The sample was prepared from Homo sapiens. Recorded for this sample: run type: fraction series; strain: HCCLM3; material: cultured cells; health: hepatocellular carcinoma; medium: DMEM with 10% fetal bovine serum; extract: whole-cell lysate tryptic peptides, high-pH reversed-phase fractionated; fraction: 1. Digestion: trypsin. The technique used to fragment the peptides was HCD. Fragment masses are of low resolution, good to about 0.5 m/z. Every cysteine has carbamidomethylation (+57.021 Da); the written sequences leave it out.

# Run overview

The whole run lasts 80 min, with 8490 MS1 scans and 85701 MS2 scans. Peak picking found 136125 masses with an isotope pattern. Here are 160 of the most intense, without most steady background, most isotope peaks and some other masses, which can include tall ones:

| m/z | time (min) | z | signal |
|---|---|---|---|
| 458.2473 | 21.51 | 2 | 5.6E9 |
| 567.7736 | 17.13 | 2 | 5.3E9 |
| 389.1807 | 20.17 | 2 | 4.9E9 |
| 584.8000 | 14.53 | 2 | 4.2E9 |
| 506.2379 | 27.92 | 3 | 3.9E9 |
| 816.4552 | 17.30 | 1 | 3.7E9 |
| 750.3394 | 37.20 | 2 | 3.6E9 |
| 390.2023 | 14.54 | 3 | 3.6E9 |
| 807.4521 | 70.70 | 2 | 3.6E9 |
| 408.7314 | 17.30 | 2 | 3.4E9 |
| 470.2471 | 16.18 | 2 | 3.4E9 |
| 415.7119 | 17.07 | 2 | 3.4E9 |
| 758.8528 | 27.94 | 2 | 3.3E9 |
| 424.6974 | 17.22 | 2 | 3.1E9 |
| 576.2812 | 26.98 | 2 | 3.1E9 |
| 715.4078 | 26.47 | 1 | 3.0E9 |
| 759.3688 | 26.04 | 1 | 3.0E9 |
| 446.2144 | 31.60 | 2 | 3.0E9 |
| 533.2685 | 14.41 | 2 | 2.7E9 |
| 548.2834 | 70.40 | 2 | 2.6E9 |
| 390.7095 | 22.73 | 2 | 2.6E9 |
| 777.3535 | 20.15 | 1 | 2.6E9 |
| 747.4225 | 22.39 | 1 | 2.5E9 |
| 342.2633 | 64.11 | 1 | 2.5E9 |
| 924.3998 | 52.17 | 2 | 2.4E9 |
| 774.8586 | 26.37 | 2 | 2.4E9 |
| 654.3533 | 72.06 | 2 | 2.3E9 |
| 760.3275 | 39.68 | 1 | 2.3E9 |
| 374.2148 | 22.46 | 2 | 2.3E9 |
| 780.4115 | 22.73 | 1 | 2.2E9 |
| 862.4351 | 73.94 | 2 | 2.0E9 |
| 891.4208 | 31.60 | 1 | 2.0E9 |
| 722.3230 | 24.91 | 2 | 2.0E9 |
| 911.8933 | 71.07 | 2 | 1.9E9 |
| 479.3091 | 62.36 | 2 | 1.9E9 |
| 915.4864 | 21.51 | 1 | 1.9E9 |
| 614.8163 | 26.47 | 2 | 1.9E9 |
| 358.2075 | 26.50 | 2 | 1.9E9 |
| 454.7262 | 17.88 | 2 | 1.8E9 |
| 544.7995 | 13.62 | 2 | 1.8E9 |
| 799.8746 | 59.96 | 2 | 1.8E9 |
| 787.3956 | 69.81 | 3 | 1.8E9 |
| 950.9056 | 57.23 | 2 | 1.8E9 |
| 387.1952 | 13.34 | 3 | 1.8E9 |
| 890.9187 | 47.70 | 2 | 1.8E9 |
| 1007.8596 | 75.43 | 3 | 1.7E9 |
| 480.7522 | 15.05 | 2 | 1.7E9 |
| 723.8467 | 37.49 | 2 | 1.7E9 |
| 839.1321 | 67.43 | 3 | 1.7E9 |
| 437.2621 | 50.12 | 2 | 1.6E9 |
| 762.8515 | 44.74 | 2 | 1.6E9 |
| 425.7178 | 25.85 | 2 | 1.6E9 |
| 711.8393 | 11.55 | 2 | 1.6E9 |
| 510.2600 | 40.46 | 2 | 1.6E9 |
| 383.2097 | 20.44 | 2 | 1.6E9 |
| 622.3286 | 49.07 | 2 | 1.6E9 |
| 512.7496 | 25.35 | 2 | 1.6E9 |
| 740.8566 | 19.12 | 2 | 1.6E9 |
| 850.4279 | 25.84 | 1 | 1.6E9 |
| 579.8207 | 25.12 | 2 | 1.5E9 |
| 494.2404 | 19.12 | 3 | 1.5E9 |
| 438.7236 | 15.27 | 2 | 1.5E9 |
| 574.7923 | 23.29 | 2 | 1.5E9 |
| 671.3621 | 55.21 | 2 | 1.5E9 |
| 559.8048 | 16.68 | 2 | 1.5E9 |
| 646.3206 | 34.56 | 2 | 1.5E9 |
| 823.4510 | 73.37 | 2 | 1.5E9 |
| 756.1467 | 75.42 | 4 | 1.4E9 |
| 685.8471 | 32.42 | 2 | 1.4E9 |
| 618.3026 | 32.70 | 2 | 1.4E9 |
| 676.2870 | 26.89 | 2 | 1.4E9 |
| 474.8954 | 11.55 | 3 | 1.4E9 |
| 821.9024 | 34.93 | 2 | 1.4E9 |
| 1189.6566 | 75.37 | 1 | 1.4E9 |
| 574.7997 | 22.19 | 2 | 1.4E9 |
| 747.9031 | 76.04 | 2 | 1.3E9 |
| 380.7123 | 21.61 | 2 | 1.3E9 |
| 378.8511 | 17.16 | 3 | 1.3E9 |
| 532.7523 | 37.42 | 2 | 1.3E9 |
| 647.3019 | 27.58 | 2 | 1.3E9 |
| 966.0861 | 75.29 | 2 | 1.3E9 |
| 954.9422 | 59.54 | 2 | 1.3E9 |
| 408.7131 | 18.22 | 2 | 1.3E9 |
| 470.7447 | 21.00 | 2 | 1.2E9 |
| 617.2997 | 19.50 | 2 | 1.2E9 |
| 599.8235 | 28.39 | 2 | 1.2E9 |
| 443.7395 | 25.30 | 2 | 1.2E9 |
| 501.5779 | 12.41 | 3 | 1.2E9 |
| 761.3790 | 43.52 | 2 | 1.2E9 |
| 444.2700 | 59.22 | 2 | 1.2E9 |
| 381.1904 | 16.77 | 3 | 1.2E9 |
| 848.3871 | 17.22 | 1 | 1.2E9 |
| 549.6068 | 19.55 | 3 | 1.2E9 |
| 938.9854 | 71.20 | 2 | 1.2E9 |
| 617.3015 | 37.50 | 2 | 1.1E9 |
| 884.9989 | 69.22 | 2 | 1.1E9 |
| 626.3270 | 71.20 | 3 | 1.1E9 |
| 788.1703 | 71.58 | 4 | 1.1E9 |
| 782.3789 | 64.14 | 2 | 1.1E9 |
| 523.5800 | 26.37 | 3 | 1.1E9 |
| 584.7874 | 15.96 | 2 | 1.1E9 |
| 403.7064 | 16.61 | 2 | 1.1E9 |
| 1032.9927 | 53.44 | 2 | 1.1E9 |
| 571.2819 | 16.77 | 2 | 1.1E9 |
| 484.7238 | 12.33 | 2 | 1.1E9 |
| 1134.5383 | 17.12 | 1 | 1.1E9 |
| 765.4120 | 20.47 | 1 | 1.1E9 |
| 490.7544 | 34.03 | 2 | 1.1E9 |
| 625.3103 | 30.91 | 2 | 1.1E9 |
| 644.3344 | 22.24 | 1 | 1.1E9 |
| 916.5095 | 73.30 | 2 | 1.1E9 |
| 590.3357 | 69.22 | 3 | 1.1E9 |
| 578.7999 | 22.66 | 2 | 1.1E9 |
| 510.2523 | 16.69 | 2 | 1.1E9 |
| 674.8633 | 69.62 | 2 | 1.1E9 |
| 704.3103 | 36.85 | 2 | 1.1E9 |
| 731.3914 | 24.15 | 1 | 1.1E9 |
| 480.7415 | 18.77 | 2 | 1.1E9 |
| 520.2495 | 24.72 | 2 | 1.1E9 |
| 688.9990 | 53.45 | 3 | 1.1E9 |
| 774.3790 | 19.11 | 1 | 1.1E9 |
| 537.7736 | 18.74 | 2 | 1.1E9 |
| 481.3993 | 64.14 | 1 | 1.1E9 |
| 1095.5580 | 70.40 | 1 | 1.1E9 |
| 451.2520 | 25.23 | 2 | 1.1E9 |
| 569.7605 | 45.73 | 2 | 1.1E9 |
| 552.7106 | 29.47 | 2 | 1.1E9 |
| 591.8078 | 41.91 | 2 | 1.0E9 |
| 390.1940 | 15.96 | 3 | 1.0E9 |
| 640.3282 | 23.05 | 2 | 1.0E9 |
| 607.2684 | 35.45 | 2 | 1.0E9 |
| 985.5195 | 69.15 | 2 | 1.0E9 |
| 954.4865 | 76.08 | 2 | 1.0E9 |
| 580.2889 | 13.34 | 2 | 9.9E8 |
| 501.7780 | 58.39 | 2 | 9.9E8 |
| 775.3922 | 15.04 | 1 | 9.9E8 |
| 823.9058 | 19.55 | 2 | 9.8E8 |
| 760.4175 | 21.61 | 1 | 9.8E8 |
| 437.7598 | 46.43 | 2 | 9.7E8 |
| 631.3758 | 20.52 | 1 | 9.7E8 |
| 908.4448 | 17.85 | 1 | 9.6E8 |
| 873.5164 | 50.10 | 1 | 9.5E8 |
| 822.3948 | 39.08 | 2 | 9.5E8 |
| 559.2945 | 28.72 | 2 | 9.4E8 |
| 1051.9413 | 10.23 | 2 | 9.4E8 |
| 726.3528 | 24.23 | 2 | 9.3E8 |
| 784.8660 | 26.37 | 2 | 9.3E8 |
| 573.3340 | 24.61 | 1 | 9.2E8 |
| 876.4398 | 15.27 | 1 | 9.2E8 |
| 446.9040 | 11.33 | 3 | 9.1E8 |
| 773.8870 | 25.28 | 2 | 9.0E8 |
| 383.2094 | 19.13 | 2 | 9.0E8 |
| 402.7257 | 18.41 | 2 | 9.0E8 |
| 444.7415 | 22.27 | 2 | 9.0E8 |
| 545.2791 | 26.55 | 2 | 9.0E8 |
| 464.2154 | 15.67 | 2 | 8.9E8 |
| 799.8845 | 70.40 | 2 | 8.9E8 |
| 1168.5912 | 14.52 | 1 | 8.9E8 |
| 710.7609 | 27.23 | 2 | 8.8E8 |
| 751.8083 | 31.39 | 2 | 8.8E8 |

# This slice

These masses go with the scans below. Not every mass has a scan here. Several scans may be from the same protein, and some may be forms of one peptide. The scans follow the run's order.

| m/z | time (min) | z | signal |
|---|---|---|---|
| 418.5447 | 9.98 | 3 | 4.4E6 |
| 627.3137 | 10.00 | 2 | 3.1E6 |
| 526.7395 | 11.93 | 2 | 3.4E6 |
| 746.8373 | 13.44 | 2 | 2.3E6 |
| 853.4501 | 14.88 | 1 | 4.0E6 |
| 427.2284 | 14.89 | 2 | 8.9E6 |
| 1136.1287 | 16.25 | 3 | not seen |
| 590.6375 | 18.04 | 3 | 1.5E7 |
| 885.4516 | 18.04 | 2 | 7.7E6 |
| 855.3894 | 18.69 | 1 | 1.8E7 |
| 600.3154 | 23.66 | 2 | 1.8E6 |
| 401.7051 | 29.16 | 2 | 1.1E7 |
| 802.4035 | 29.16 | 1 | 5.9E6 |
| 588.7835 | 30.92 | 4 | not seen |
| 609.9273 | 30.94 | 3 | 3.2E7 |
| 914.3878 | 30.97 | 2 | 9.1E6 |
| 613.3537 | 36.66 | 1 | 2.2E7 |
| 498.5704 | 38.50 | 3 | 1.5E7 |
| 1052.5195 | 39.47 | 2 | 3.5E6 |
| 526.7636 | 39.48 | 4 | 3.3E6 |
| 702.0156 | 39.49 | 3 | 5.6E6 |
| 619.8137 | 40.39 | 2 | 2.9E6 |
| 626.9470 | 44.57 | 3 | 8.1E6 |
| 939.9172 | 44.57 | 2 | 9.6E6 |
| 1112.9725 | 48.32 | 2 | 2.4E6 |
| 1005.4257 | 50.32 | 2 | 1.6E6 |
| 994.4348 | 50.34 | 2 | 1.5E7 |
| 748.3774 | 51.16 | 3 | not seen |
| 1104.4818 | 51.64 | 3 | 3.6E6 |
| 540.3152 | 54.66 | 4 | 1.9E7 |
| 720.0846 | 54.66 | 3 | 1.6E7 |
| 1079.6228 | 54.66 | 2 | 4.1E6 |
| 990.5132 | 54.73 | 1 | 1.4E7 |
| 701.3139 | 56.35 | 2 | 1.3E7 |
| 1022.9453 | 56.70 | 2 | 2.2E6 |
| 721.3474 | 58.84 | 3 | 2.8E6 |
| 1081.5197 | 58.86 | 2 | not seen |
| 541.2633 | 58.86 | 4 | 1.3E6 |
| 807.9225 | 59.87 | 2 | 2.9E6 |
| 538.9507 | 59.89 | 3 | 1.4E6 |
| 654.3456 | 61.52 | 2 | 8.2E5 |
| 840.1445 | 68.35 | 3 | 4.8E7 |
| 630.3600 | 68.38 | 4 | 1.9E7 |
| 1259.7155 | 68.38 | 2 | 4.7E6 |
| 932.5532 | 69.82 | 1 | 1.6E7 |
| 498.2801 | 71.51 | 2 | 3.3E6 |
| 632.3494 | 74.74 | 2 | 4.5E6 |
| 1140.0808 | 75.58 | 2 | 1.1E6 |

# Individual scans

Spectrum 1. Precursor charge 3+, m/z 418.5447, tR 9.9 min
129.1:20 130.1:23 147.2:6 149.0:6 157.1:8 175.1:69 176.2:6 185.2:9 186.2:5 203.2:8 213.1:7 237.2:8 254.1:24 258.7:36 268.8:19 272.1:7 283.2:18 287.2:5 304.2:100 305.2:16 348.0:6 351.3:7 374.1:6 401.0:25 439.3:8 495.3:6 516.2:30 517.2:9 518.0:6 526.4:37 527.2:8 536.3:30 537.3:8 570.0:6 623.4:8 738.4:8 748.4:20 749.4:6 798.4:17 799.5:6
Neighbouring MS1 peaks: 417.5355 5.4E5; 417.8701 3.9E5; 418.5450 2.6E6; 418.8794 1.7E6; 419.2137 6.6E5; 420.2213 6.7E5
Suggested sequence: DSPRPGKPDER [0.99]
Protein: RNA polymerase II subunit A C-terminal domain phosphatase (CTDP1, Q9Y5B0)
Fragment ions: [(304.2, "y2"), (516.2, "y4"), (258.7, "y4++"), (798.4, "y7"), (526.4, "y9++"), (570.0, "y10++"), (203.2, "b2"), (738.4, "b7"), (157.1, "y1-H2O"), (287.2, "y2-NH3"), (185.2, "b2-H2O"), (439.3, "b4-NH3"), (272.1, "a3"), (175.1, "y1 or a2"), (517.2, "y4 M+1"), (799.5, "y7 M+1")]

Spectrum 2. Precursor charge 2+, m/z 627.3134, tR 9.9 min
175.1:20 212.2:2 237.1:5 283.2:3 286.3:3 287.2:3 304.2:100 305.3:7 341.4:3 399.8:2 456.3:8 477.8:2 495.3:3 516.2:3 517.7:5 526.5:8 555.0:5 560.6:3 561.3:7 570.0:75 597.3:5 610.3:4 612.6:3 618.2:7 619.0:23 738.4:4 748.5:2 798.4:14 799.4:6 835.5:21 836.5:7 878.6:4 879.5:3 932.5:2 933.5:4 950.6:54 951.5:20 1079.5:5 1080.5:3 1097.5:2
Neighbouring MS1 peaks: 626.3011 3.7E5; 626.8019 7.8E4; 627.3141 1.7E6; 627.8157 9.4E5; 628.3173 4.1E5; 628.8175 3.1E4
The same neutral mass as scan 1, in a different charge state and at about the same time. The peaks in common include scan 1's b7, y2, y4, y7, y9++ and y10++.
Suggested sequence: DSPRPGKPDER [0.99]
Protein: RNA polymerase II subunit A C-terminal domain phosphatase (CTDP1, Q9Y5B0)
Fragment ions: [(304.2, "y2"), (516.2, "y4"), (798.4, "y7"), (399.8, "y7++"), (477.8, "y8++"), (526.5, "y9++"), (570.0, "y10++"), (456.3, "b4"), (610.3, "b6"), (738.4, "b7"), (835.5, "b8"), (950.6, "b9"), (1079.5, "b10"), (932.5, "b9-H2O"), (933.5, "b9-NH3"), (175.1, "y1 or a2"), (619.0, "precursor-NH3++"), (799.4, "y7 M+1"), (836.5, "b8 M+1"), (951.5, "b9 M+1"), (1080.5, "b10 M+1")]

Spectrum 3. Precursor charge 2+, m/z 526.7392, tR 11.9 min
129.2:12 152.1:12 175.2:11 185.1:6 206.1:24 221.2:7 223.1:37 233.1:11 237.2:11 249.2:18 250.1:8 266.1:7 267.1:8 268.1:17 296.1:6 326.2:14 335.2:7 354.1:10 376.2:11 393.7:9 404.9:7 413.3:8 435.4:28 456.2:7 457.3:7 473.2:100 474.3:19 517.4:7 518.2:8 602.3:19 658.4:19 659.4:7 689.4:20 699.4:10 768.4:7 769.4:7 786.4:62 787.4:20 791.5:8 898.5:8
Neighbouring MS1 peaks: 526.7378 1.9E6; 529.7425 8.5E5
Suggested sequence: unassigned

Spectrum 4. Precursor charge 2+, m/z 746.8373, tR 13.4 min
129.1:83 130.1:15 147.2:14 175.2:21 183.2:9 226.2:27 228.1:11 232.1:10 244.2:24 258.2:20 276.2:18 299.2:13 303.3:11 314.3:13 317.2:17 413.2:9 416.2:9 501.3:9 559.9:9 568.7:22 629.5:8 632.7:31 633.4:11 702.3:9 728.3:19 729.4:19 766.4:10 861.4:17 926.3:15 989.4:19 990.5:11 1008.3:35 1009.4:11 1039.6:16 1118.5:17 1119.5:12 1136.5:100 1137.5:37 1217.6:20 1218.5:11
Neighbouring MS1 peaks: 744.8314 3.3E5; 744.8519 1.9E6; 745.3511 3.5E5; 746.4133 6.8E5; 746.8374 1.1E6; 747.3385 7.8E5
Suggested sequence: QM[+15.9949]VEENNELQSR [0.99]
Protein: Isoform 4 of Myocardial zonula adherens protein (MYZAP, P0CAP1-4) (or a close relative)
Fragment ions: [(175.2, "y1"), (989.4, "y8"), (1118.5, "y9"), (559.9, "y9++"), (1217.6, "y10"), (276.2, "b2"), (633.4, "b5"), (861.4, "b7"), (990.5, "b8"), (244.2, "y2-H2O"), (728.3, "y6-H2O"), (258.2, "b2-H2O"), (729.4, "b6-H2O or y6-NH3"), (1119.5, "y9 M+1"), (1218.5, "y10 M+1")]

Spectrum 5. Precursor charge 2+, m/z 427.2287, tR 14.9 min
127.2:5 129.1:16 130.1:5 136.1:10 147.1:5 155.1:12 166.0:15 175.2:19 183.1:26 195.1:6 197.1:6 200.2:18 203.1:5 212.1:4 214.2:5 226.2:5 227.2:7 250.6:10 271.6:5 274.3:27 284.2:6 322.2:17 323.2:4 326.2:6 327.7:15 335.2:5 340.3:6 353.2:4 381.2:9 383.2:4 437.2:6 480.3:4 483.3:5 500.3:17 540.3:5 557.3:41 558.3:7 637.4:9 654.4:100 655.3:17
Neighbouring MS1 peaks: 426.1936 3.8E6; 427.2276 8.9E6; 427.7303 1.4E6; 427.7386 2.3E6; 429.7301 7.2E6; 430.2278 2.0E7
Suggested sequence: AQPGPEVR [0.99]
Protein: RNA polymerase II subunit A C-terminal domain phosphatase (CTDP1, Q9Y5B0)
Fragment ions: [(175.2, "y1"), (274.3, "y2"), (500.3, "y4"), (250.6, "y4++"), (557.3, "y5"), (654.4, "y6"), (327.7, "y6++"), (200.2, "b2"), (483.3, "y4-NH3"), (540.3, "y5-NH3"), (637.4, "y6-NH3"), (183.1, "b2-NH3"), (326.2, "a4"), (558.3, "y5 M+1"), (655.3, "y6 M+1")]

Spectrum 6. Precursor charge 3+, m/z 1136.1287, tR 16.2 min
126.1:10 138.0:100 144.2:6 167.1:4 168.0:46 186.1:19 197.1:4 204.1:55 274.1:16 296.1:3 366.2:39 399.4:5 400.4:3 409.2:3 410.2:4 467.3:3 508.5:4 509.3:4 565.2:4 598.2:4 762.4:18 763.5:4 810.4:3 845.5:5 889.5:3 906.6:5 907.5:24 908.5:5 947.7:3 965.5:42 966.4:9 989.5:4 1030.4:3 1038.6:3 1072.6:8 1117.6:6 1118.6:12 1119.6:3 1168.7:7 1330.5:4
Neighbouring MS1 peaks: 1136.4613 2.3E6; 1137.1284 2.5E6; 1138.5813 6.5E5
Suggested sequence: no peptide assigned

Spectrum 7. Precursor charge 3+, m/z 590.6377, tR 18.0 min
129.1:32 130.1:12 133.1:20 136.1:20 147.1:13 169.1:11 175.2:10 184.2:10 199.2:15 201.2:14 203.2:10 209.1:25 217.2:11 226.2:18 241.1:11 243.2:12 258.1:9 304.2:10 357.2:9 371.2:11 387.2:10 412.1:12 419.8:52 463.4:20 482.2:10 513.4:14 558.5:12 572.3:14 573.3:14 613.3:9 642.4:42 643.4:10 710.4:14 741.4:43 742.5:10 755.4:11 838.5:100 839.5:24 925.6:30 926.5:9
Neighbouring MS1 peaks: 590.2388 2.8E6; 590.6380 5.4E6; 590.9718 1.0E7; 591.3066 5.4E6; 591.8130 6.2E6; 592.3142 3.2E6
Suggested sequence: NKQEESESPVERPLK [0.99]
Protein: SRSF protein kinase 1 (SRPK1, Q96SB4)
Fragment ions: [(147.1, "y1"), (357.2, "y3"), (513.4, "y4"), (642.4, "y5"), (741.4, "y6"), (838.5, "y7"), (419.8, "y7++"), (925.6, "y8"), (463.4, "y8++"), (243.2, "b2"), (371.2, "b3"), (129.1, "y1-H2O"), (226.2, "b2-NH3"), (482.2, "b4-H2O"), (643.4, "y5 M+1"), (742.5, "y6 M+1"), (839.5, "y7 M+1"), (926.5, "y8 M+1")]

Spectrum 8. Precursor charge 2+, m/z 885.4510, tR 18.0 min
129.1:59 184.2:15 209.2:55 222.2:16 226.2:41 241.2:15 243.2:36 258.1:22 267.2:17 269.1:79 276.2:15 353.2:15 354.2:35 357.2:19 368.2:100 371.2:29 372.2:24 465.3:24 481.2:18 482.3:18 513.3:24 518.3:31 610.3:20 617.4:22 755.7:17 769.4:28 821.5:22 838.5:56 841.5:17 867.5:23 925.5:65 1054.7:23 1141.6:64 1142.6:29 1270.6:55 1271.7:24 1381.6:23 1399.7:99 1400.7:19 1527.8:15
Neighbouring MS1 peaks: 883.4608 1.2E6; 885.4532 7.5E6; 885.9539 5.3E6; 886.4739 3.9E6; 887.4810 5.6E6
The same neutral mass as scan 7, at another charge and at about the same time. Shared peaks include scan 7's b2, b3, y3, y4, y7 and y8.
Suggested sequence: NKQEESESPVERPLK [0.99]
Protein: SRSF protein kinase 1 (SRPK1, Q96SB4)
Fragment ions: [(357.2, "y3"), (513.3, "y4"), (838.5, "y7"), (925.5, "y8"), (1054.7, "y9"), (1141.6, "y10"), (1270.6, "y11"), (1399.7, "y12"), (1527.8, "y13"), (243.2, "b2"), (371.2, "b3"), (129.1, "y1-H2O"), (821.5, "y7-NH3"), (1381.6, "y12-H2O"), (353.2, "b3-H2O"), (354.2, "b3-NH3"), (1142.6, "y10 M+1"), (1271.7, "y11 M+1"), (1400.7, "y12 M+1")]

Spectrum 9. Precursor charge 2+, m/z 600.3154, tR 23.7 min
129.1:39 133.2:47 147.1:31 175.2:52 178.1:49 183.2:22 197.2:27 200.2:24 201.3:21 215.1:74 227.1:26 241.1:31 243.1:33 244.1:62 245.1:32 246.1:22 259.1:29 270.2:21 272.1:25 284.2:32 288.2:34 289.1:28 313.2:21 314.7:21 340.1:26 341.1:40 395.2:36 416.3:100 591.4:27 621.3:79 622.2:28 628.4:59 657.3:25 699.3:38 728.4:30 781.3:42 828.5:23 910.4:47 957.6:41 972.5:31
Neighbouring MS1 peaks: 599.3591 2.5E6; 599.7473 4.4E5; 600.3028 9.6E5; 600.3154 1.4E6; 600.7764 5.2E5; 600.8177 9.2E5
Suggested sequence: unidentified

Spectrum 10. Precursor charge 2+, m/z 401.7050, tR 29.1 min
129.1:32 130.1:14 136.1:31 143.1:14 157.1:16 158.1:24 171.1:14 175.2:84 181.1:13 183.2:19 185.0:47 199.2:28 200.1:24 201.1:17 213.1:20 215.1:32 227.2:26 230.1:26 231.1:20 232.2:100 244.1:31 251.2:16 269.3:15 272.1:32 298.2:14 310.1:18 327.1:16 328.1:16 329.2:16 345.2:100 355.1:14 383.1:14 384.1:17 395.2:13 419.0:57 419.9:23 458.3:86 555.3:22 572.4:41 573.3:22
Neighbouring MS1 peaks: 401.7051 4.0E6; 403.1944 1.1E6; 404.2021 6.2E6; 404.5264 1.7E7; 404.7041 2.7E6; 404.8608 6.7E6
Suggested sequence: EAAGELGR [0.95]
Protein: Scavenger receptor class F member 2 (SCARF2, Q96GP6)
Fragment ions: [(175.2, "y1"), (232.2, "y2"), (345.2, "y3"), (201.1, "b2"), (272.1, "b3"), (458.3, "b5"), (157.1, "y1-H2O"), (158.1, "y1-NH3"), (183.2, "b2-H2O"), (244.1, "a3")]

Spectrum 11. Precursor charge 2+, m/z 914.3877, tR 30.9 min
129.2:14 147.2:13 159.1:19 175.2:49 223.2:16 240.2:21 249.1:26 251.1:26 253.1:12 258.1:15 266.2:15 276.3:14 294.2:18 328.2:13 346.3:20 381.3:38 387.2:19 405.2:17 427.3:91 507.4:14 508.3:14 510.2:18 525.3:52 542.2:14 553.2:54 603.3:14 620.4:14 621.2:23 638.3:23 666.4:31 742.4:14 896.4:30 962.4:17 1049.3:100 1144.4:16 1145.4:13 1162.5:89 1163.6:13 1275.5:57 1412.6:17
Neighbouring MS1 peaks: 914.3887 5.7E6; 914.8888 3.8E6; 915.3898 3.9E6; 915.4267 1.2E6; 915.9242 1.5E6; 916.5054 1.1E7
Suggested sequence: SAEQHLISMCEDHDR [0.99]
Protein: Bifunctional UDP-N-acetylglucosamine 2-epimerase/N-acetylmannosamine kinase (GNE, Q9Y223)
Fragment ions: [(175.2, "y1"), (427.3, "y3"), (542.2, "y4"), (962.4, "y7"), (1049.3, "y8"), (1162.5, "y9"), (1275.5, "y10"), (1412.6, "y11"), (159.1, "b2"), (553.2, "b5"), (666.4, "b6"), (1144.4, "y9-H2O"), (525.3, "y8++ or a5"), (638.3, "a6 or y10++"), (1145.4, "y9-H2O M+1"), (1163.6, "y9 M+1")]

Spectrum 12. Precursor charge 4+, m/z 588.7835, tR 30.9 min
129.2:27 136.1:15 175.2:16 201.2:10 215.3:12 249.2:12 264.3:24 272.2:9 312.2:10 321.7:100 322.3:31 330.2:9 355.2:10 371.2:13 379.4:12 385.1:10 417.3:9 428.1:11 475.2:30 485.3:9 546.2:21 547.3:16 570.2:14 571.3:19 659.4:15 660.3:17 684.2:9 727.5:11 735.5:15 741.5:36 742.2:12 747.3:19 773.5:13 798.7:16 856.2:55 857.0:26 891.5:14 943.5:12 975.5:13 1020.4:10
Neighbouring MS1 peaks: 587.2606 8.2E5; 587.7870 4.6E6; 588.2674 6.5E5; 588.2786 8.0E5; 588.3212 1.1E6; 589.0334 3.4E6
Suggested sequence: ELCGLSSVANLM[+15.9949]QCMLAVSPR [0.45] or ELCGLSSVANLMQCM[+15.9949]LAVSPR [0.45]
Protein: Inactive phospholipase C-like protein 2 (PLCL2, Q9UPR0)
Fragment ions (best match): [(175.2, "y1"), (272.2, "y2"), (321.7, "y6++"), (773.5, "y7"), (975.5, "y18++"), (660.3, "b6"), (747.3, "b7"), (856.2, "b15++"), (385.1, "b3-H2O"), (215.3, "a2")]

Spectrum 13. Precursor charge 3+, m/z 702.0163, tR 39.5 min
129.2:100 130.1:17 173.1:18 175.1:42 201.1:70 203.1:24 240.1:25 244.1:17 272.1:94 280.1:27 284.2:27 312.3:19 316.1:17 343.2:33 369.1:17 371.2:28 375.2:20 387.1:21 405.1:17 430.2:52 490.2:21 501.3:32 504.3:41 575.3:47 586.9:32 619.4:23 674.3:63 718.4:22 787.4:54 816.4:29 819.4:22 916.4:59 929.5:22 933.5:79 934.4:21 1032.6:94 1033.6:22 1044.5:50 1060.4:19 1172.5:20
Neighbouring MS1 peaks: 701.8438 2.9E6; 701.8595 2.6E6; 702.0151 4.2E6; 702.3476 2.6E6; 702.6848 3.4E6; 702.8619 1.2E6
Suggested sequence: KEEGVIDSSDKEIVAEAER [0.99]
Protein: Eukaryotic translation initiation factor 5 (EIF5, P55010)
Fragment ions: [(175.1, "y1"), (375.2, "y3"), (504.3, "y4"), (575.3, "y5"), (674.3, "y6"), (787.4, "y7"), (916.4, "y8"), (1044.5, "y9"), (387.1, "b3"), (272.1, "b5++"), (430.2, "b8++"), (1060.4, "b10"), (240.1, "b2-H2O"), (369.1, "b3-H2O")]

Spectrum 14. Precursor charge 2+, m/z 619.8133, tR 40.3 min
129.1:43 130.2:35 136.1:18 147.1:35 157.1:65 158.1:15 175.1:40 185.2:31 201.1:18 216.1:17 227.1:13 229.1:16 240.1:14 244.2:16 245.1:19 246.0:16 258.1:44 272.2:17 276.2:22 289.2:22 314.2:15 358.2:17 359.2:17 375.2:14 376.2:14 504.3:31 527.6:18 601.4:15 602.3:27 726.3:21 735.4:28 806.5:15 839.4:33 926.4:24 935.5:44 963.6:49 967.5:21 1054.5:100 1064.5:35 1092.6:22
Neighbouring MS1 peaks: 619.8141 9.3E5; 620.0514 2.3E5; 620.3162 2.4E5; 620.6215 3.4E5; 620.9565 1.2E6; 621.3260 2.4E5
Suggested sequence: ALSQLAEVEEK with a sodium ion in place of a proton (+21.982 Da); the site is not settled [0.90]
Protein: Sorting nexin-1 (SNX1, Q13596) (or a close relative)
Fragment ions: [(147.1, "y1"), (276.2, "y2"), (504.3, "y4"), (726.3, "y6"), (839.4, "y7"), (967.5, "y8"), (1054.5, "y9"), (185.2, "b2"), (272.2, "b3"), (735.4, "b7"), (963.6, "b9"), (1092.6, "b10"), (129.1, "y1-H2O"), (258.1, "y2-H2O"), (157.1, "a2"), (244.2, "a3")]

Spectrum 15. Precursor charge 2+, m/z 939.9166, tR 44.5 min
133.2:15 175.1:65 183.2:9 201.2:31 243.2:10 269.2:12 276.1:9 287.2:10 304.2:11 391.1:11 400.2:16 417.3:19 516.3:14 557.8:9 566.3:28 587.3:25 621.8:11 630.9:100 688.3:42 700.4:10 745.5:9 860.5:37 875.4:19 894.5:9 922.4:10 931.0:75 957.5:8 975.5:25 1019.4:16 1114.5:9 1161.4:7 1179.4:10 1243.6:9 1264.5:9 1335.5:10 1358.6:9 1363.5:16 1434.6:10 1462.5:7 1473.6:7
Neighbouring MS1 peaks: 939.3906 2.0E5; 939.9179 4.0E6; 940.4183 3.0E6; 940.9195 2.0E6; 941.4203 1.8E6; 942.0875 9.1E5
Suggested sequence: EVCDDERDCIAVLER [0.99]
Protein: Serine/threonine-protein phosphatase 4 regulatory subunit 1 (PPP4R1, Q8TF05)
Fragment ions: [(175.1, "y1"), (304.2, "y2"), (417.3, "y3"), (516.3, "y4"), (587.3, "y5"), (700.4, "y6"), (860.5, "y7"), (975.5, "y8"), (566.3, "y9++"), (630.9, "y10++"), (688.3, "y11++"), (875.4, "y14++"), (1019.4, "b8"), (1179.4, "b9"), (1363.5, "b11"), (1462.5, "b12"), (287.2, "y2-NH3"), (400.2, "y3-NH3"), (957.5, "y8-H2O"), (1114.5, "y9-NH3"), (1243.6, "y10-NH3"), (621.8, "y10-H2O++"), (1358.6, "y11-NH3"), (1473.6, "y12-NH3"), (1161.4, "b9-H2O"), (201.2, "a2"), (1264.5, "a10"), (1335.5, "a11"), (1434.6, "a12"), (931.0, "precursor-H2O++")]

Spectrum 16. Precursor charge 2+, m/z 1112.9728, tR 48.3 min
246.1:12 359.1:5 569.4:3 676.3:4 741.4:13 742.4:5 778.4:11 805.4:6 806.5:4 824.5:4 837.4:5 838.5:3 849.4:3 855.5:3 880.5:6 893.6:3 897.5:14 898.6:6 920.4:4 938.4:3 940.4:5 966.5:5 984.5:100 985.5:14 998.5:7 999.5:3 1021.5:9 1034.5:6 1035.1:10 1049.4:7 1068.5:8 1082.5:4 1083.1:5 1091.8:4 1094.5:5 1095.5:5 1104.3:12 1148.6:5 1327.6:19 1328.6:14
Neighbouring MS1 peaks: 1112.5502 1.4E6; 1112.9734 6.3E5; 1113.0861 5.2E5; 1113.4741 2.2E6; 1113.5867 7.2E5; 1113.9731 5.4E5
Suggested sequence: MNLLNDCSEVEDESAQTGGR [0.90]
Protein: Neurofibromin (NF1, P21359)
Fragment ions: [(676.3, "y7"), (805.4, "y8"), (246.1, "b2"), (359.1, "b3"), (569.4, "b5-NH3"), (1104.3, "precursor-H2O++"), (806.5, "y8 M+1")]

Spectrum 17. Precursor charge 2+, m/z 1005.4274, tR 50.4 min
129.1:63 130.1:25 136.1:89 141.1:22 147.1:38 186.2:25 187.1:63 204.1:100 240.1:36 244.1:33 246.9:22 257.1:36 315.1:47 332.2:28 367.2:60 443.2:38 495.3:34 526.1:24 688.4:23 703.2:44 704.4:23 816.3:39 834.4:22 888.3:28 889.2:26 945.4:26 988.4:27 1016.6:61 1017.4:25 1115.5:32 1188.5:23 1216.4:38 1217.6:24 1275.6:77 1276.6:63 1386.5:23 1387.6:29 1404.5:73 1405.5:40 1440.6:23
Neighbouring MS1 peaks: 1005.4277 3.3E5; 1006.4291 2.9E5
Suggested sequence: ADQQYECVAEIGEGAYGK plus a sodium ion in place of a proton (+21.982 Da), site not determined [0.90]
Protein: Cyclin-dependent kinase 6 (CDK6, Q00534)
Fragment ions: [(147.1, "y1"), (204.1, "y2"), (367.2, "y3"), (495.3, "y5"), (703.2, "y7"), (816.3, "y8"), (945.4, "y9"), (1016.6, "y10"), (1115.5, "y11"), (1275.6, "y12"), (1404.5, "y13"), (187.1, "b2"), (315.1, "b3"), (443.2, "b4"), (129.1, "y1-H2O"), (186.2, "y2-H2O"), (1386.5, "y13-H2O"), (1387.6, "y13-NH3"), (136.1, "immonium Y"), (704.4, "y7 M+1"), (1017.4, "y10 M+1"), (1276.6, "y12 M+1"), (1405.5, "y13 M+1")]

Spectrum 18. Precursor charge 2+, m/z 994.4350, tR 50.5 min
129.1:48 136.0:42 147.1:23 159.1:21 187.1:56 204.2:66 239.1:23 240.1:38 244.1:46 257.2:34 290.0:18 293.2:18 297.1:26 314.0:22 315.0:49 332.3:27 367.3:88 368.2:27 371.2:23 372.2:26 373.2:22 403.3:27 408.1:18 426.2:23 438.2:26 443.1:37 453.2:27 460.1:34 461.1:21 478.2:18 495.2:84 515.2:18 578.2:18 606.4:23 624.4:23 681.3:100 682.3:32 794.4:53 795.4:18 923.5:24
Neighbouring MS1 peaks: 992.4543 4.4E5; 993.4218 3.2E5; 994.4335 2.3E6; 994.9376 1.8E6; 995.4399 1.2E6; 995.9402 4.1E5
Relative to scan 17, the neutral mass is about 21.98 Da lighter. The peaks in common include scan 17's b2, b3, b4, y1, y2, y3 and y5. Moved by the same mass: that scan's y7 to 681.3, y8 to 794.4, y9 to 923.5.
Suggested sequence: ADQQYECVAEIGEGAYGK [0.99]
Protein: Cyclin-dependent kinase 6 (CDK6, Q00534)
Fragment ions: [(147.1, "y1"), (204.2, "y2"), (367.3, "y3"), (438.2, "y4"), (495.2, "y5"), (624.4, "y6"), (681.3, "y7"), (794.4, "y8"), (923.5, "y9"), (187.1, "b2"), (315.0, "b3"), (443.1, "b4"), (129.1, "y1-H2O"), (478.2, "y5-NH3"), (453.2, "y9-H2O++"), (297.1, "b3-H2O"), (426.2, "b4-NH3"), (159.1, "a2"), (606.4, "b5 or y6-H2O"), (136.0, "immonium Y"), (368.2, "y3 M+1"), (682.3, "y7 M+1"), (795.4, "y8 M+1")]

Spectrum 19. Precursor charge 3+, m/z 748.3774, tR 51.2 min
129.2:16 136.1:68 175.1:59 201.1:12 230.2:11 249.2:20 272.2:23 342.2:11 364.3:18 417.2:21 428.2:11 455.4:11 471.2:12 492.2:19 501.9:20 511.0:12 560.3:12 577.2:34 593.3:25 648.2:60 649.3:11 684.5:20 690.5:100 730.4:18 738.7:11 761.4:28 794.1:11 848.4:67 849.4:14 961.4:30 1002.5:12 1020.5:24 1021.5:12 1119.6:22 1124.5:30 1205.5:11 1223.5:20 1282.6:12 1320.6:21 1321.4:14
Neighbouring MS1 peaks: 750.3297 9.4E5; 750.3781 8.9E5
Suggested sequence: ILHQTPDSQVYLSIACGANR [0.99]
Protein: TBC1 domain family member 8B (TBC1D8B, Q0IIM8)
Fragment ions: [(175.1, "y1"), (417.2, "y4"), (577.2, "y5"), (648.2, "y6"), (761.4, "y7"), (848.4, "y8"), (961.4, "y9"), (1124.5, "y10"), (1223.5, "y11"), (364.3, "b3"), (492.2, "b4"), (593.3, "b5"), (690.5, "b6"), (1020.5, "b9"), (511.0, "b9++"), (1119.6, "b10"), (560.3, "b10++"), (1282.6, "b11"), (342.2, "y3-H2O"), (1002.5, "b9-H2O"), (136.1, "immonium Y"), (649.3, "y6 M+1"), (849.4, "y8 M+1"), (1021.5, "b9 M+1")]

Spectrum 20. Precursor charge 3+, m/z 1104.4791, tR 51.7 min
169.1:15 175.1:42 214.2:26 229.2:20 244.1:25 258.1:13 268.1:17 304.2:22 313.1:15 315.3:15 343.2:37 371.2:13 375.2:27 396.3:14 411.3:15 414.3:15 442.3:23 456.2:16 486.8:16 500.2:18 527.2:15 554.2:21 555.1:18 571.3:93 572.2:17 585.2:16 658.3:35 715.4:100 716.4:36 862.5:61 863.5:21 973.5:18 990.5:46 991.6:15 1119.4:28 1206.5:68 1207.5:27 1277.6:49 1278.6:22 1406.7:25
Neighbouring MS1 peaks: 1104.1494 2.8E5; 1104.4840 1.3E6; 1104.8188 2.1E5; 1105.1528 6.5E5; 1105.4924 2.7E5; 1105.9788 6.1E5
Suggested sequence: GGVEVLESCQGSSN[+0.9840]GAQDQEASEQFGSPVAER at M+1 [0.75]
Protein: RNA N(6)-adenosine-methyltransferase METTL16 (METTL16, Q86W50), if the peptide is right
Fragment ions: [(175.1, "y1"), (304.2, "y2"), (375.2, "y3"), (571.3, "y5"), (658.3, "y6"), (715.4, "y7"), (862.5, "y8"), (990.5, "y9"), (1119.4, "y10"), (1206.5, "y11"), (1277.6, "y12"), (1406.7, "y13"), (214.2, "b3"), (343.2, "b4"), (442.3, "b5"), (456.2, "y4-H2O"), (554.2, "y5-NH3"), (973.5, "y9-NH3"), (315.3, "a4"), (414.3, "a5"), (527.2, "a6"), (572.2, "y5 M+1"), (716.4, "y7 M+1"), (863.5, "y8 M+1"), (991.6, "y9 M+1"), (1207.5, "y11 M+1"), (1278.6, "y12 M+1")]

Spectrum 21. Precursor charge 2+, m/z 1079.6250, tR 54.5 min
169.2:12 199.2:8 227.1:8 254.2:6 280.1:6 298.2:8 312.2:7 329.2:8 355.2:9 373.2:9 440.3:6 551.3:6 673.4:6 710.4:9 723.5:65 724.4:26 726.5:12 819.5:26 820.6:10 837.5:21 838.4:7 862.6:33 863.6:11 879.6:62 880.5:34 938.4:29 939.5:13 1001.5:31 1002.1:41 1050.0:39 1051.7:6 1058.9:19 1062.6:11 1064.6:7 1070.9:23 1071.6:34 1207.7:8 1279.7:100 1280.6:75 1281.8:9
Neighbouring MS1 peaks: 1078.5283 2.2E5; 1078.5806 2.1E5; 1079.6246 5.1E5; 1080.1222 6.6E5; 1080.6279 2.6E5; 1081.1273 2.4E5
Suggested sequence: IIGATNRPDIIDPAILRPGR [0.90]
Protein: Transitional endoplasmic reticulum ATPase (VCP, P55072)
Fragment ions: [(329.2, "y3"), (879.6, "y8"), (227.1, "b2"), (355.2, "b4"), (726.5, "b7"), (938.4, "b9"), (1051.7, "b10"), (1279.7, "b12"), (837.5, "b16++"), (312.2, "y3-NH3"), (199.2, "a2"), (1070.9, "precursor-H2O++"), (1071.6, "precursor-NH3++"), (880.5, "y8 M+1"), (939.5, "b9 M+1"), (1280.6, "b12 M+1")]

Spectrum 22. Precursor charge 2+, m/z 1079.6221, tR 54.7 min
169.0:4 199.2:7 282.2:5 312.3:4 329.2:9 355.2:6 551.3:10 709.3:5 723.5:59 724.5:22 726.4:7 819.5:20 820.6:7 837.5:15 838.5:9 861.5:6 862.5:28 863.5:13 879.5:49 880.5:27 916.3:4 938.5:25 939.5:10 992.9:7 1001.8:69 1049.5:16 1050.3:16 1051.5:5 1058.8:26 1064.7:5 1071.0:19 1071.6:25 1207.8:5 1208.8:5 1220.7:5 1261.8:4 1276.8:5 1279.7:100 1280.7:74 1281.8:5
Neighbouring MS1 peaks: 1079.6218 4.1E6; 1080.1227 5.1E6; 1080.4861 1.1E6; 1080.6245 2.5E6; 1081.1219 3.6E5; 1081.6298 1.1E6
Same precursor as scan 21 and at about the same time. Shared peaks include scan 21's b4, b7, b9, b12, b16++, y3 and y8.
Suggested sequence: IIGATNRPDIIDPAILRPGR [0.90]
Protein: Transitional endoplasmic reticulum ATPase (VCP, P55072)
Fragment ions: [(329.2, "y3"), (879.5, "y8"), (1220.7, "y11"), (355.2, "b4"), (726.4, "b7"), (938.5, "b9"), (1279.7, "b12"), (837.5, "b16++"), (312.3, "y3-NH3"), (861.5, "y8-H2O"), (862.5, "y8-NH3"), (709.3, "b7-NH3"), (1261.8, "b12-H2O"), (199.2, "a2"), (1071.6, "precursor-NH3++"), (863.5, "y8-NH3 M+1"), (880.5, "y8 M+1"), (939.5, "b9 M+1"), (1280.7, "b12 M+1")]

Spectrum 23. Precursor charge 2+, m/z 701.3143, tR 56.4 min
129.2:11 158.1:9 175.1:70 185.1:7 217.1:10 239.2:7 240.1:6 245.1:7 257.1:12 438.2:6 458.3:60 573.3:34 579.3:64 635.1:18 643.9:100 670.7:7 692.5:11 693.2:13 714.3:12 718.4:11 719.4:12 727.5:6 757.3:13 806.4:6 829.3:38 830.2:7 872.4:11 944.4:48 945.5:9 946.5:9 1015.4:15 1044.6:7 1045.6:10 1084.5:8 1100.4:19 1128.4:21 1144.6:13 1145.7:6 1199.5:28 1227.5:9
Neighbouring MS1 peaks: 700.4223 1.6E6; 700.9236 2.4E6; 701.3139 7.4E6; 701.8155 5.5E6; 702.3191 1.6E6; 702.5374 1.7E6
Suggested sequence: no reliable match

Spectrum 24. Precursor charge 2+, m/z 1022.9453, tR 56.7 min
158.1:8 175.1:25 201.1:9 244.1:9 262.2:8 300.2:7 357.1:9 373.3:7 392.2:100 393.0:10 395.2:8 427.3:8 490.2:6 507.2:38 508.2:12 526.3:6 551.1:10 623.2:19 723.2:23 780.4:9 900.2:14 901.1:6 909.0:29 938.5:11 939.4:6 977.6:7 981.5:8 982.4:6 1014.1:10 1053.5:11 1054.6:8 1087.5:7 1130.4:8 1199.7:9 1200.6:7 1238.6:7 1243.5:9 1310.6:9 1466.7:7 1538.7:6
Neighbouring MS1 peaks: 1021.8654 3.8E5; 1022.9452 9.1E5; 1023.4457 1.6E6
Suggested sequence: LDQEDALLGSYPVDDGCR with a sodium ion in place of a proton (+21.982 Da) (unlocalised) [0.90]
Protein: Tubulin-folding cofactor B (TBCB, Q99426)
Fragment ions: [(175.1, "y1"), (392.2, "y3"), (507.2, "y4"), (981.5, "y8"), (1238.6, "y11"), (909.0, "y16++"), (357.1, "b3"), (508.2, "b4"), (623.2, "b5"), (1538.7, "b14"), (158.1, "y1-NH3"), (900.2, "y16-H2O++"), (201.1, "a2"), (1014.1, "precursor-H2O++"), (393.0, "y3 M+1"), (982.4, "y8 M+1")]

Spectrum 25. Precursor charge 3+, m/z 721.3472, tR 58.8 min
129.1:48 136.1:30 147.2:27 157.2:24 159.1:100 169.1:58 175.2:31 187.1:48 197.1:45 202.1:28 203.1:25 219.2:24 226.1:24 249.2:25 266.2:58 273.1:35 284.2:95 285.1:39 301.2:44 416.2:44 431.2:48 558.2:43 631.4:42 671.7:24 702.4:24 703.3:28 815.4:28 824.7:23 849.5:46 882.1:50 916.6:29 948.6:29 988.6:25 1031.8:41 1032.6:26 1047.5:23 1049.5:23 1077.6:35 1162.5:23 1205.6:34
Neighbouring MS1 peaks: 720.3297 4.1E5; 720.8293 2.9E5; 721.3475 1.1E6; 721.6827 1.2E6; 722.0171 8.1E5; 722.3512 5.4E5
Suggested sequence: VSGGVDMSSHQEVFASLFHK [0.99]
Protein: Inverted formin-2 (INF2, Q27J81)
Fragment ions: [(147.2, "y1"), (284.2, "y2"), (431.2, "y3"), (631.4, "y5"), (702.4, "y6"), (849.5, "y7"), (948.6, "y8"), (1077.6, "y9"), (1205.6, "y10"), (671.7, "y11++"), (824.7, "y14++"), (882.1, "y15++"), (988.6, "y18++"), (1031.8, "y19++"), (187.1, "b2"), (301.2, "b4"), (129.1, "y1-H2O"), (266.2, "y2-H2O"), (815.4, "y14-H2O++"), (169.1, "b2-H2O"), (226.1, "b3-H2O"), (159.1, "a2"), (273.1, "a4 or y4++")]

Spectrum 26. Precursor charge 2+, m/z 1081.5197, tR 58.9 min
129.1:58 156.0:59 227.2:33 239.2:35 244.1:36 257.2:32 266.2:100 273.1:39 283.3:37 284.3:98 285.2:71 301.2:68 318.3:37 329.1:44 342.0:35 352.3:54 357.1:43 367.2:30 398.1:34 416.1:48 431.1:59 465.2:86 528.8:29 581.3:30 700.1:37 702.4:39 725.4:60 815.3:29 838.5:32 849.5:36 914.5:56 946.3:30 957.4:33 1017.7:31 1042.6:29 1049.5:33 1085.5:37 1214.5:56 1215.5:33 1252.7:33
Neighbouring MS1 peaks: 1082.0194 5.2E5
Same neutral mass as scan 25, at another charge and at about the same time. The peaks in common include scan 25's b4, y2, y3, y6 and y7.
Suggested sequence: VSGGVDMSSHQEVFASLFHK [0.90]
Protein: Inverted formin-2 (INF2, Q27J81)
Fragment ions: [(284.3, "y2"), (431.1, "y3"), (702.4, "y6"), (849.5, "y7"), (244.1, "b3"), (301.2, "b4"), (957.4, "b10"), (1085.5, "b11"), (1214.5, "b12"), (129.1, "y1-H2O"), (266.2, "y2-H2O"), (815.3, "y14-H2O++"), (273.1, "a4"), (1215.5, "b12 M+1")]

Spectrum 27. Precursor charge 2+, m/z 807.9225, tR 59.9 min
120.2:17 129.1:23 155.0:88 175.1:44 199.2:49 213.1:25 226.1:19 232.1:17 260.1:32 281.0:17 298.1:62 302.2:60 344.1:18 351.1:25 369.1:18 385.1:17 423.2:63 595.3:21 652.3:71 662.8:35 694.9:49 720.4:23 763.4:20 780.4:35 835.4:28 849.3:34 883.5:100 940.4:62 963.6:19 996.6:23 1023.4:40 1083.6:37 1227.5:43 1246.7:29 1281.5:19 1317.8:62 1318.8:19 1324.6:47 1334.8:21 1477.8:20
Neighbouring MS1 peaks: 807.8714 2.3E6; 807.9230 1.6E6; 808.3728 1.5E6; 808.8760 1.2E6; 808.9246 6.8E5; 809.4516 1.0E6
Suggested sequence: HCAYSLPGVALTLGR [0.99]
Protein: Serine/threonine-protein phosphatase 4 regulatory subunit 1 (PPP4R1, Q8TF05)
Fragment ions: [(175.1, "y1"), (232.1, "y2"), (883.5, "y9"), (996.6, "y10"), (1083.6, "y11"), (1246.7, "y12"), (1317.8, "y13"), (1477.8, "y14"), (298.1, "b2"), (369.1, "b3"), (281.0, "b2-NH3"), (351.1, "b3-H2O"), (1318.8, "y13 M+1")]

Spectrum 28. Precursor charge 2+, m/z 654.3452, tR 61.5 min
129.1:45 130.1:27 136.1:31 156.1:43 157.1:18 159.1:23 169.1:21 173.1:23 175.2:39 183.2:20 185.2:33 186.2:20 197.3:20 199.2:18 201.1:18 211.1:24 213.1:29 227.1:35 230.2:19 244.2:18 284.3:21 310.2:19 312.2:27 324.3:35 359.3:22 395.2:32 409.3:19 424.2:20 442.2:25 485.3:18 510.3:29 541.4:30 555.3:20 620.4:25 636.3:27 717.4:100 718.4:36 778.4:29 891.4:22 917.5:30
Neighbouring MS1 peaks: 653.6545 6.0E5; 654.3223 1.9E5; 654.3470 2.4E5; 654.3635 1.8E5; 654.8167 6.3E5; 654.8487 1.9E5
Suggested sequence: ALYHLLSPWAH [0.70] or KGQQSQFLQSR at M+1 [0.05]
Protein: TBC1 domain family member 8B (TBC1D8B, Q0IIM8), if the peptide is right
Fragment ions (best match): [(156.1, "y1"), (227.1, "y2"), (510.3, "y4"), (185.2, "b2"), (485.3, "b4"), (541.4, "b9++"), (395.2, "y3-H2O"), (136.1, "immonium Y"), (159.1, "immonium W")]

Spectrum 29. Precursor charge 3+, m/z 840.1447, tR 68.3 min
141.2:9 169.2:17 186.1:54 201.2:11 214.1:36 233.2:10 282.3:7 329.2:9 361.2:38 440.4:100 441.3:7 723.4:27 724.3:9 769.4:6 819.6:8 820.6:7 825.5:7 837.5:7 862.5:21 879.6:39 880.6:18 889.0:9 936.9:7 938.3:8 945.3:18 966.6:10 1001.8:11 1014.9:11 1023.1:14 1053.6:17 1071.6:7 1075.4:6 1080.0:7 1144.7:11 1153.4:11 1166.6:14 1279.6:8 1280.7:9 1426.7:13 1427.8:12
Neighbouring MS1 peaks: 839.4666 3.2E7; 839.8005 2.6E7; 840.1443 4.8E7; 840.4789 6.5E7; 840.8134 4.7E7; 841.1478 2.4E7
Suggested sequence: NVFIIGATNRPDIIDPAILRPGR [0.90]
Protein: Transitional endoplasmic reticulum ATPase (VCP, P55072)
Fragment ions: [(329.2, "y3"), (879.6, "y8"), (440.4, "y8++"), (938.3, "y17++"), (966.6, "y18++"), (1023.1, "y19++"), (1080.0, "y20++"), (1153.4, "y21++"), (769.4, "y21+++"), (214.1, "b2"), (361.2, "b3"), (862.5, "y8-NH3"), (1166.6, "b11-NH3"), (1280.7, "b12-H2O"), (186.1, "a2"), (880.6, "y8 M+1")]

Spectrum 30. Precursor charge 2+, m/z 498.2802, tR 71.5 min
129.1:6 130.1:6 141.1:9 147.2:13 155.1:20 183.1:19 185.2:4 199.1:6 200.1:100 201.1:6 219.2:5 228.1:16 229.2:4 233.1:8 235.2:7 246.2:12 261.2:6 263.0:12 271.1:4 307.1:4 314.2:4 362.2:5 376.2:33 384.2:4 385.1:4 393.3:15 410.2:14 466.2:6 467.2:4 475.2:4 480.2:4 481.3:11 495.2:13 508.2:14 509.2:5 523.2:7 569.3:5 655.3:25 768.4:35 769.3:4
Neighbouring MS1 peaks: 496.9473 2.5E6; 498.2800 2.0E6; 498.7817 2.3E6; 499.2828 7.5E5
Suggested sequence: NILFDFVK [0.99]
Protein: Eukaryotic translation initiation factor 5 (EIF5, P55010)
Fragment ions: [(147.2, "y1"), (246.2, "y2"), (393.3, "y3"), (508.2, "y4"), (655.3, "y5"), (768.4, "y6"), (228.1, "b2"), (129.1, "y1-H2O"), (200.1, "a2"), (376.2, "y3-NH3 or y6-H2O++"), (509.2, "y4 M+1"), (769.3, "y6 M+1")]

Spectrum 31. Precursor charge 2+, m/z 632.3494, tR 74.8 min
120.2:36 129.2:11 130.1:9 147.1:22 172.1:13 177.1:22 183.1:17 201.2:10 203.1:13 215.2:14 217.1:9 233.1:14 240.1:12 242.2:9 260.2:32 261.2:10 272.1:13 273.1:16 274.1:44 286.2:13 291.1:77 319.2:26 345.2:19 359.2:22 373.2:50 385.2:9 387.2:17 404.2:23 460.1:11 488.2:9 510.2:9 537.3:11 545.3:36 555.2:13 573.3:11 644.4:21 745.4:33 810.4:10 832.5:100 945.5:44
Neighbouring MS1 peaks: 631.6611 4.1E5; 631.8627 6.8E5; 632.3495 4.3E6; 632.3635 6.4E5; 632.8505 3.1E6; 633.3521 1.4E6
Suggested sequence: GGGFLSTVGDLLK [0.99]
Protein: Serine beta-lactamase-like protein LACTB, mitochondrial (LACTB, P83111)
Fragment ions: [(147.1, "y1"), (260.2, "y2"), (373.2, "y3"), (488.2, "y4"), (545.3, "y5"), (644.4, "y6"), (745.4, "y7"), (832.5, "y8"), (945.5, "y9"), (172.1, "b3"), (319.2, "b4"), (129.2, "y1-H2O"), (242.2, "y2-H2O"), (291.1, "a4"), (404.2, "a5"), (120.2, "immonium F")]

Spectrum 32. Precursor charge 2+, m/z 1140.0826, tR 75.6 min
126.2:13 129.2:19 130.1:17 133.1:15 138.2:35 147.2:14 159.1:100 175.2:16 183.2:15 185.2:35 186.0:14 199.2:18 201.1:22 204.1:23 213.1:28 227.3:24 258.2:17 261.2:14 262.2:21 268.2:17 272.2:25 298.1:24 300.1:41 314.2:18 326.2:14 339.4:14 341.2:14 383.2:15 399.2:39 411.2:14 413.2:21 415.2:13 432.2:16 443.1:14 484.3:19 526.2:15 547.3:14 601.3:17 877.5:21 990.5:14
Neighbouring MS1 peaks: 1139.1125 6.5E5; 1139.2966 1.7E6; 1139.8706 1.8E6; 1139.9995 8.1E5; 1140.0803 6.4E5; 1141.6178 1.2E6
Suggested sequence: VLWLLSFDDDKNTLADAVDK at M+1 [0.90]
Protein: Transformation/transcription domain-associated protein (TRRAP, Q9Y4A5)
Fragment ions: [(147.2, "y1"), (262.2, "y2"), (432.2, "y4"), (547.3, "y5"), (213.1, "b2"), (399.2, "b3"), (129.2, "y1-H2O"), (415.2, "y4-NH3"), (601.3, "y6-NH3"), (185.2, "a2"), (484.3, "a4"), (159.1, "immonium W")]

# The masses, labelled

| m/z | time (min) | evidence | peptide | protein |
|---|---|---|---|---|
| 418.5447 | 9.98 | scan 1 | DSPRPGKPDER | CTDP1 |
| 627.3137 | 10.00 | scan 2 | DSPRPGKPDER | CTDP1 |
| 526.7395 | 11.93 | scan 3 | unknown | - |
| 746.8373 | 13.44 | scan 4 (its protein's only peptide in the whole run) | QM[+15.9949]VEENNELQSR | MYZAP (or a close relative) (rests on one peptide) |
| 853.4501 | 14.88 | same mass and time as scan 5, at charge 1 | AQPGPEVR | CTDP1 |
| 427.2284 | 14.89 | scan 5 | AQPGPEVR | CTDP1 |
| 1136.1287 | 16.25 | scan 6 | unknown | - |
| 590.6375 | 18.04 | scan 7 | NKQEESESPVERPLK | SRPK1 |
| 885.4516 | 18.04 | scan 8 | NKQEESESPVERPLK | SRPK1 |
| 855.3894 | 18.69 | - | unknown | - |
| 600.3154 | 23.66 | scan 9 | unknown | - |
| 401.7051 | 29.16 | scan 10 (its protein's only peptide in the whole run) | EAAGELGR | SCARF2 (rests on one peptide) |
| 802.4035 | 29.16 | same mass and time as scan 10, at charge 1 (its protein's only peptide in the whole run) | EAAGELGR | SCARF2 (rests on one peptide) |
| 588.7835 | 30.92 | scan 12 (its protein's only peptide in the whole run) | ELCGLSSVANLM[+15.9949]QCMLAVSPR (site uncertain) | PLCL2 (rests on one peptide) |
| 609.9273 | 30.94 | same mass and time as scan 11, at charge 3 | SAEQHLISMCEDHDR | GNE |
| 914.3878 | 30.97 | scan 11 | SAEQHLISMCEDHDR | GNE |
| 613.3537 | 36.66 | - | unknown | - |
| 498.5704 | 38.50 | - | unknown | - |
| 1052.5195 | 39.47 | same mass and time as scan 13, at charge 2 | KEEGVIDSSDKEIVAEAER | EIF5 |
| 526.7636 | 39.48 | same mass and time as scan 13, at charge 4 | KEEGVIDSSDKEIVAEAER | EIF5 |
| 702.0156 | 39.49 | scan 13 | KEEGVIDSSDKEIVAEAER | EIF5 |
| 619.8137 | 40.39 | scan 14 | ALSQLAEVEEK, carrying a sodium ion in place of a proton (+21.982 Da) at an undetermined site | SNX1 (or a close relative) |
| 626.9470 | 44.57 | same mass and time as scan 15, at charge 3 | EVCDDERDCIAVLER | PPP4R1 |
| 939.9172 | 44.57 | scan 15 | EVCDDERDCIAVLER | PPP4R1 |
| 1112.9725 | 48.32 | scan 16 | MNLLNDCSEVEDESAQTGGR | NF1 |
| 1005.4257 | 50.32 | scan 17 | ADQQYECVAEIGEGAYGK with a sodium ion in place of a proton (+21.982 Da) (unlocalised) | CDK6 |
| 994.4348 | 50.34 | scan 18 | ADQQYECVAEIGEGAYGK | CDK6 |
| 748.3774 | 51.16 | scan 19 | ILHQTPDSQVYLSIACGANR | TBC1D8B |
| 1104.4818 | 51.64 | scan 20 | GGVEVLESCQGSSN[+0.9840]GAQDQEASEQFGSPVAER at M+1 (uncertain) | METTL16, if the peptide is right |
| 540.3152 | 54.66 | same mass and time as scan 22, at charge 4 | IIGATNRPDIIDPAILRPGR | VCP |
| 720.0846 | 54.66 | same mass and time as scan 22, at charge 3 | IIGATNRPDIIDPAILRPGR | VCP |
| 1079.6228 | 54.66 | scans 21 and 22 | IIGATNRPDIIDPAILRPGR | VCP |
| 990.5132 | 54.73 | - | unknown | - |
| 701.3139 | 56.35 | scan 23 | unknown | - |
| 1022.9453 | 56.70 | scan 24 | LDQEDALLGSYPVDDGCR and a sodium ion in place of a proton (+21.982 Da), position not fixed by the fragments | TBCB |
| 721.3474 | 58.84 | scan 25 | VSGGVDMSSHQEVFASLFHK | INF2 |
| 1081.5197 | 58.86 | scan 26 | VSGGVDMSSHQEVFASLFHK | INF2 |
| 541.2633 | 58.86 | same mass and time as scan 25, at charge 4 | VSGGVDMSSHQEVFASLFHK | INF2 |
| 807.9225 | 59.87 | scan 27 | HCAYSLPGVALTLGR | PPP4R1 |
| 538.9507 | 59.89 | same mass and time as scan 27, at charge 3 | HCAYSLPGVALTLGR | PPP4R1 |
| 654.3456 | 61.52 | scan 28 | ALYHLLSPWAH (uncertain) | TBC1D8B, if the peptide is right |
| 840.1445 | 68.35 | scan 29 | NVFIIGATNRPDIIDPAILRPGR | VCP |
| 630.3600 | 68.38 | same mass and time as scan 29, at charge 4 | NVFIIGATNRPDIIDPAILRPGR | VCP |
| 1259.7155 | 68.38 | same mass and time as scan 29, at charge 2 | NVFIIGATNRPDIIDPAILRPGR | VCP |
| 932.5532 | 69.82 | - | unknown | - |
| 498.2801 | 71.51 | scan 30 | NILFDFVK | EIF5 |
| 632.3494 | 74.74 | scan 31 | GGGFLSTVGDLLK | LACTB |
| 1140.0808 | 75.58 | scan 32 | VLWLLSFDDDKNTLADAVDK at M+1 | TRRAP |

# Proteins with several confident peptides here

- Scans 1, 2 and 5: 2 peptides of RNA polymerase II subunit A C-terminal domain phosphatase (CTDP1, Q9Y5B0). These scans cover residues 394-404 and 765-772 of its 961 residues.
- Scans 13 and 30: 2 peptides of Eukaryotic translation initiation factor 5 (EIF5, P55010). These scans cover residues 241-248 and 251-269 of its 431 residues.
- Scans 15 and 27: 2 peptides of Serine/threonine-protein phosphatase 4 regulatory subunit 1 (PPP4R1, Q8TF05). These scans cover residues 76-90 and 644-658 of its 950 residues.
- Scans 21, 22 and 29: 2 peptides of Transitional endoplasmic reticulum ATPase (VCP, P55072). These scans cover residues 616-638 of its 806 residues.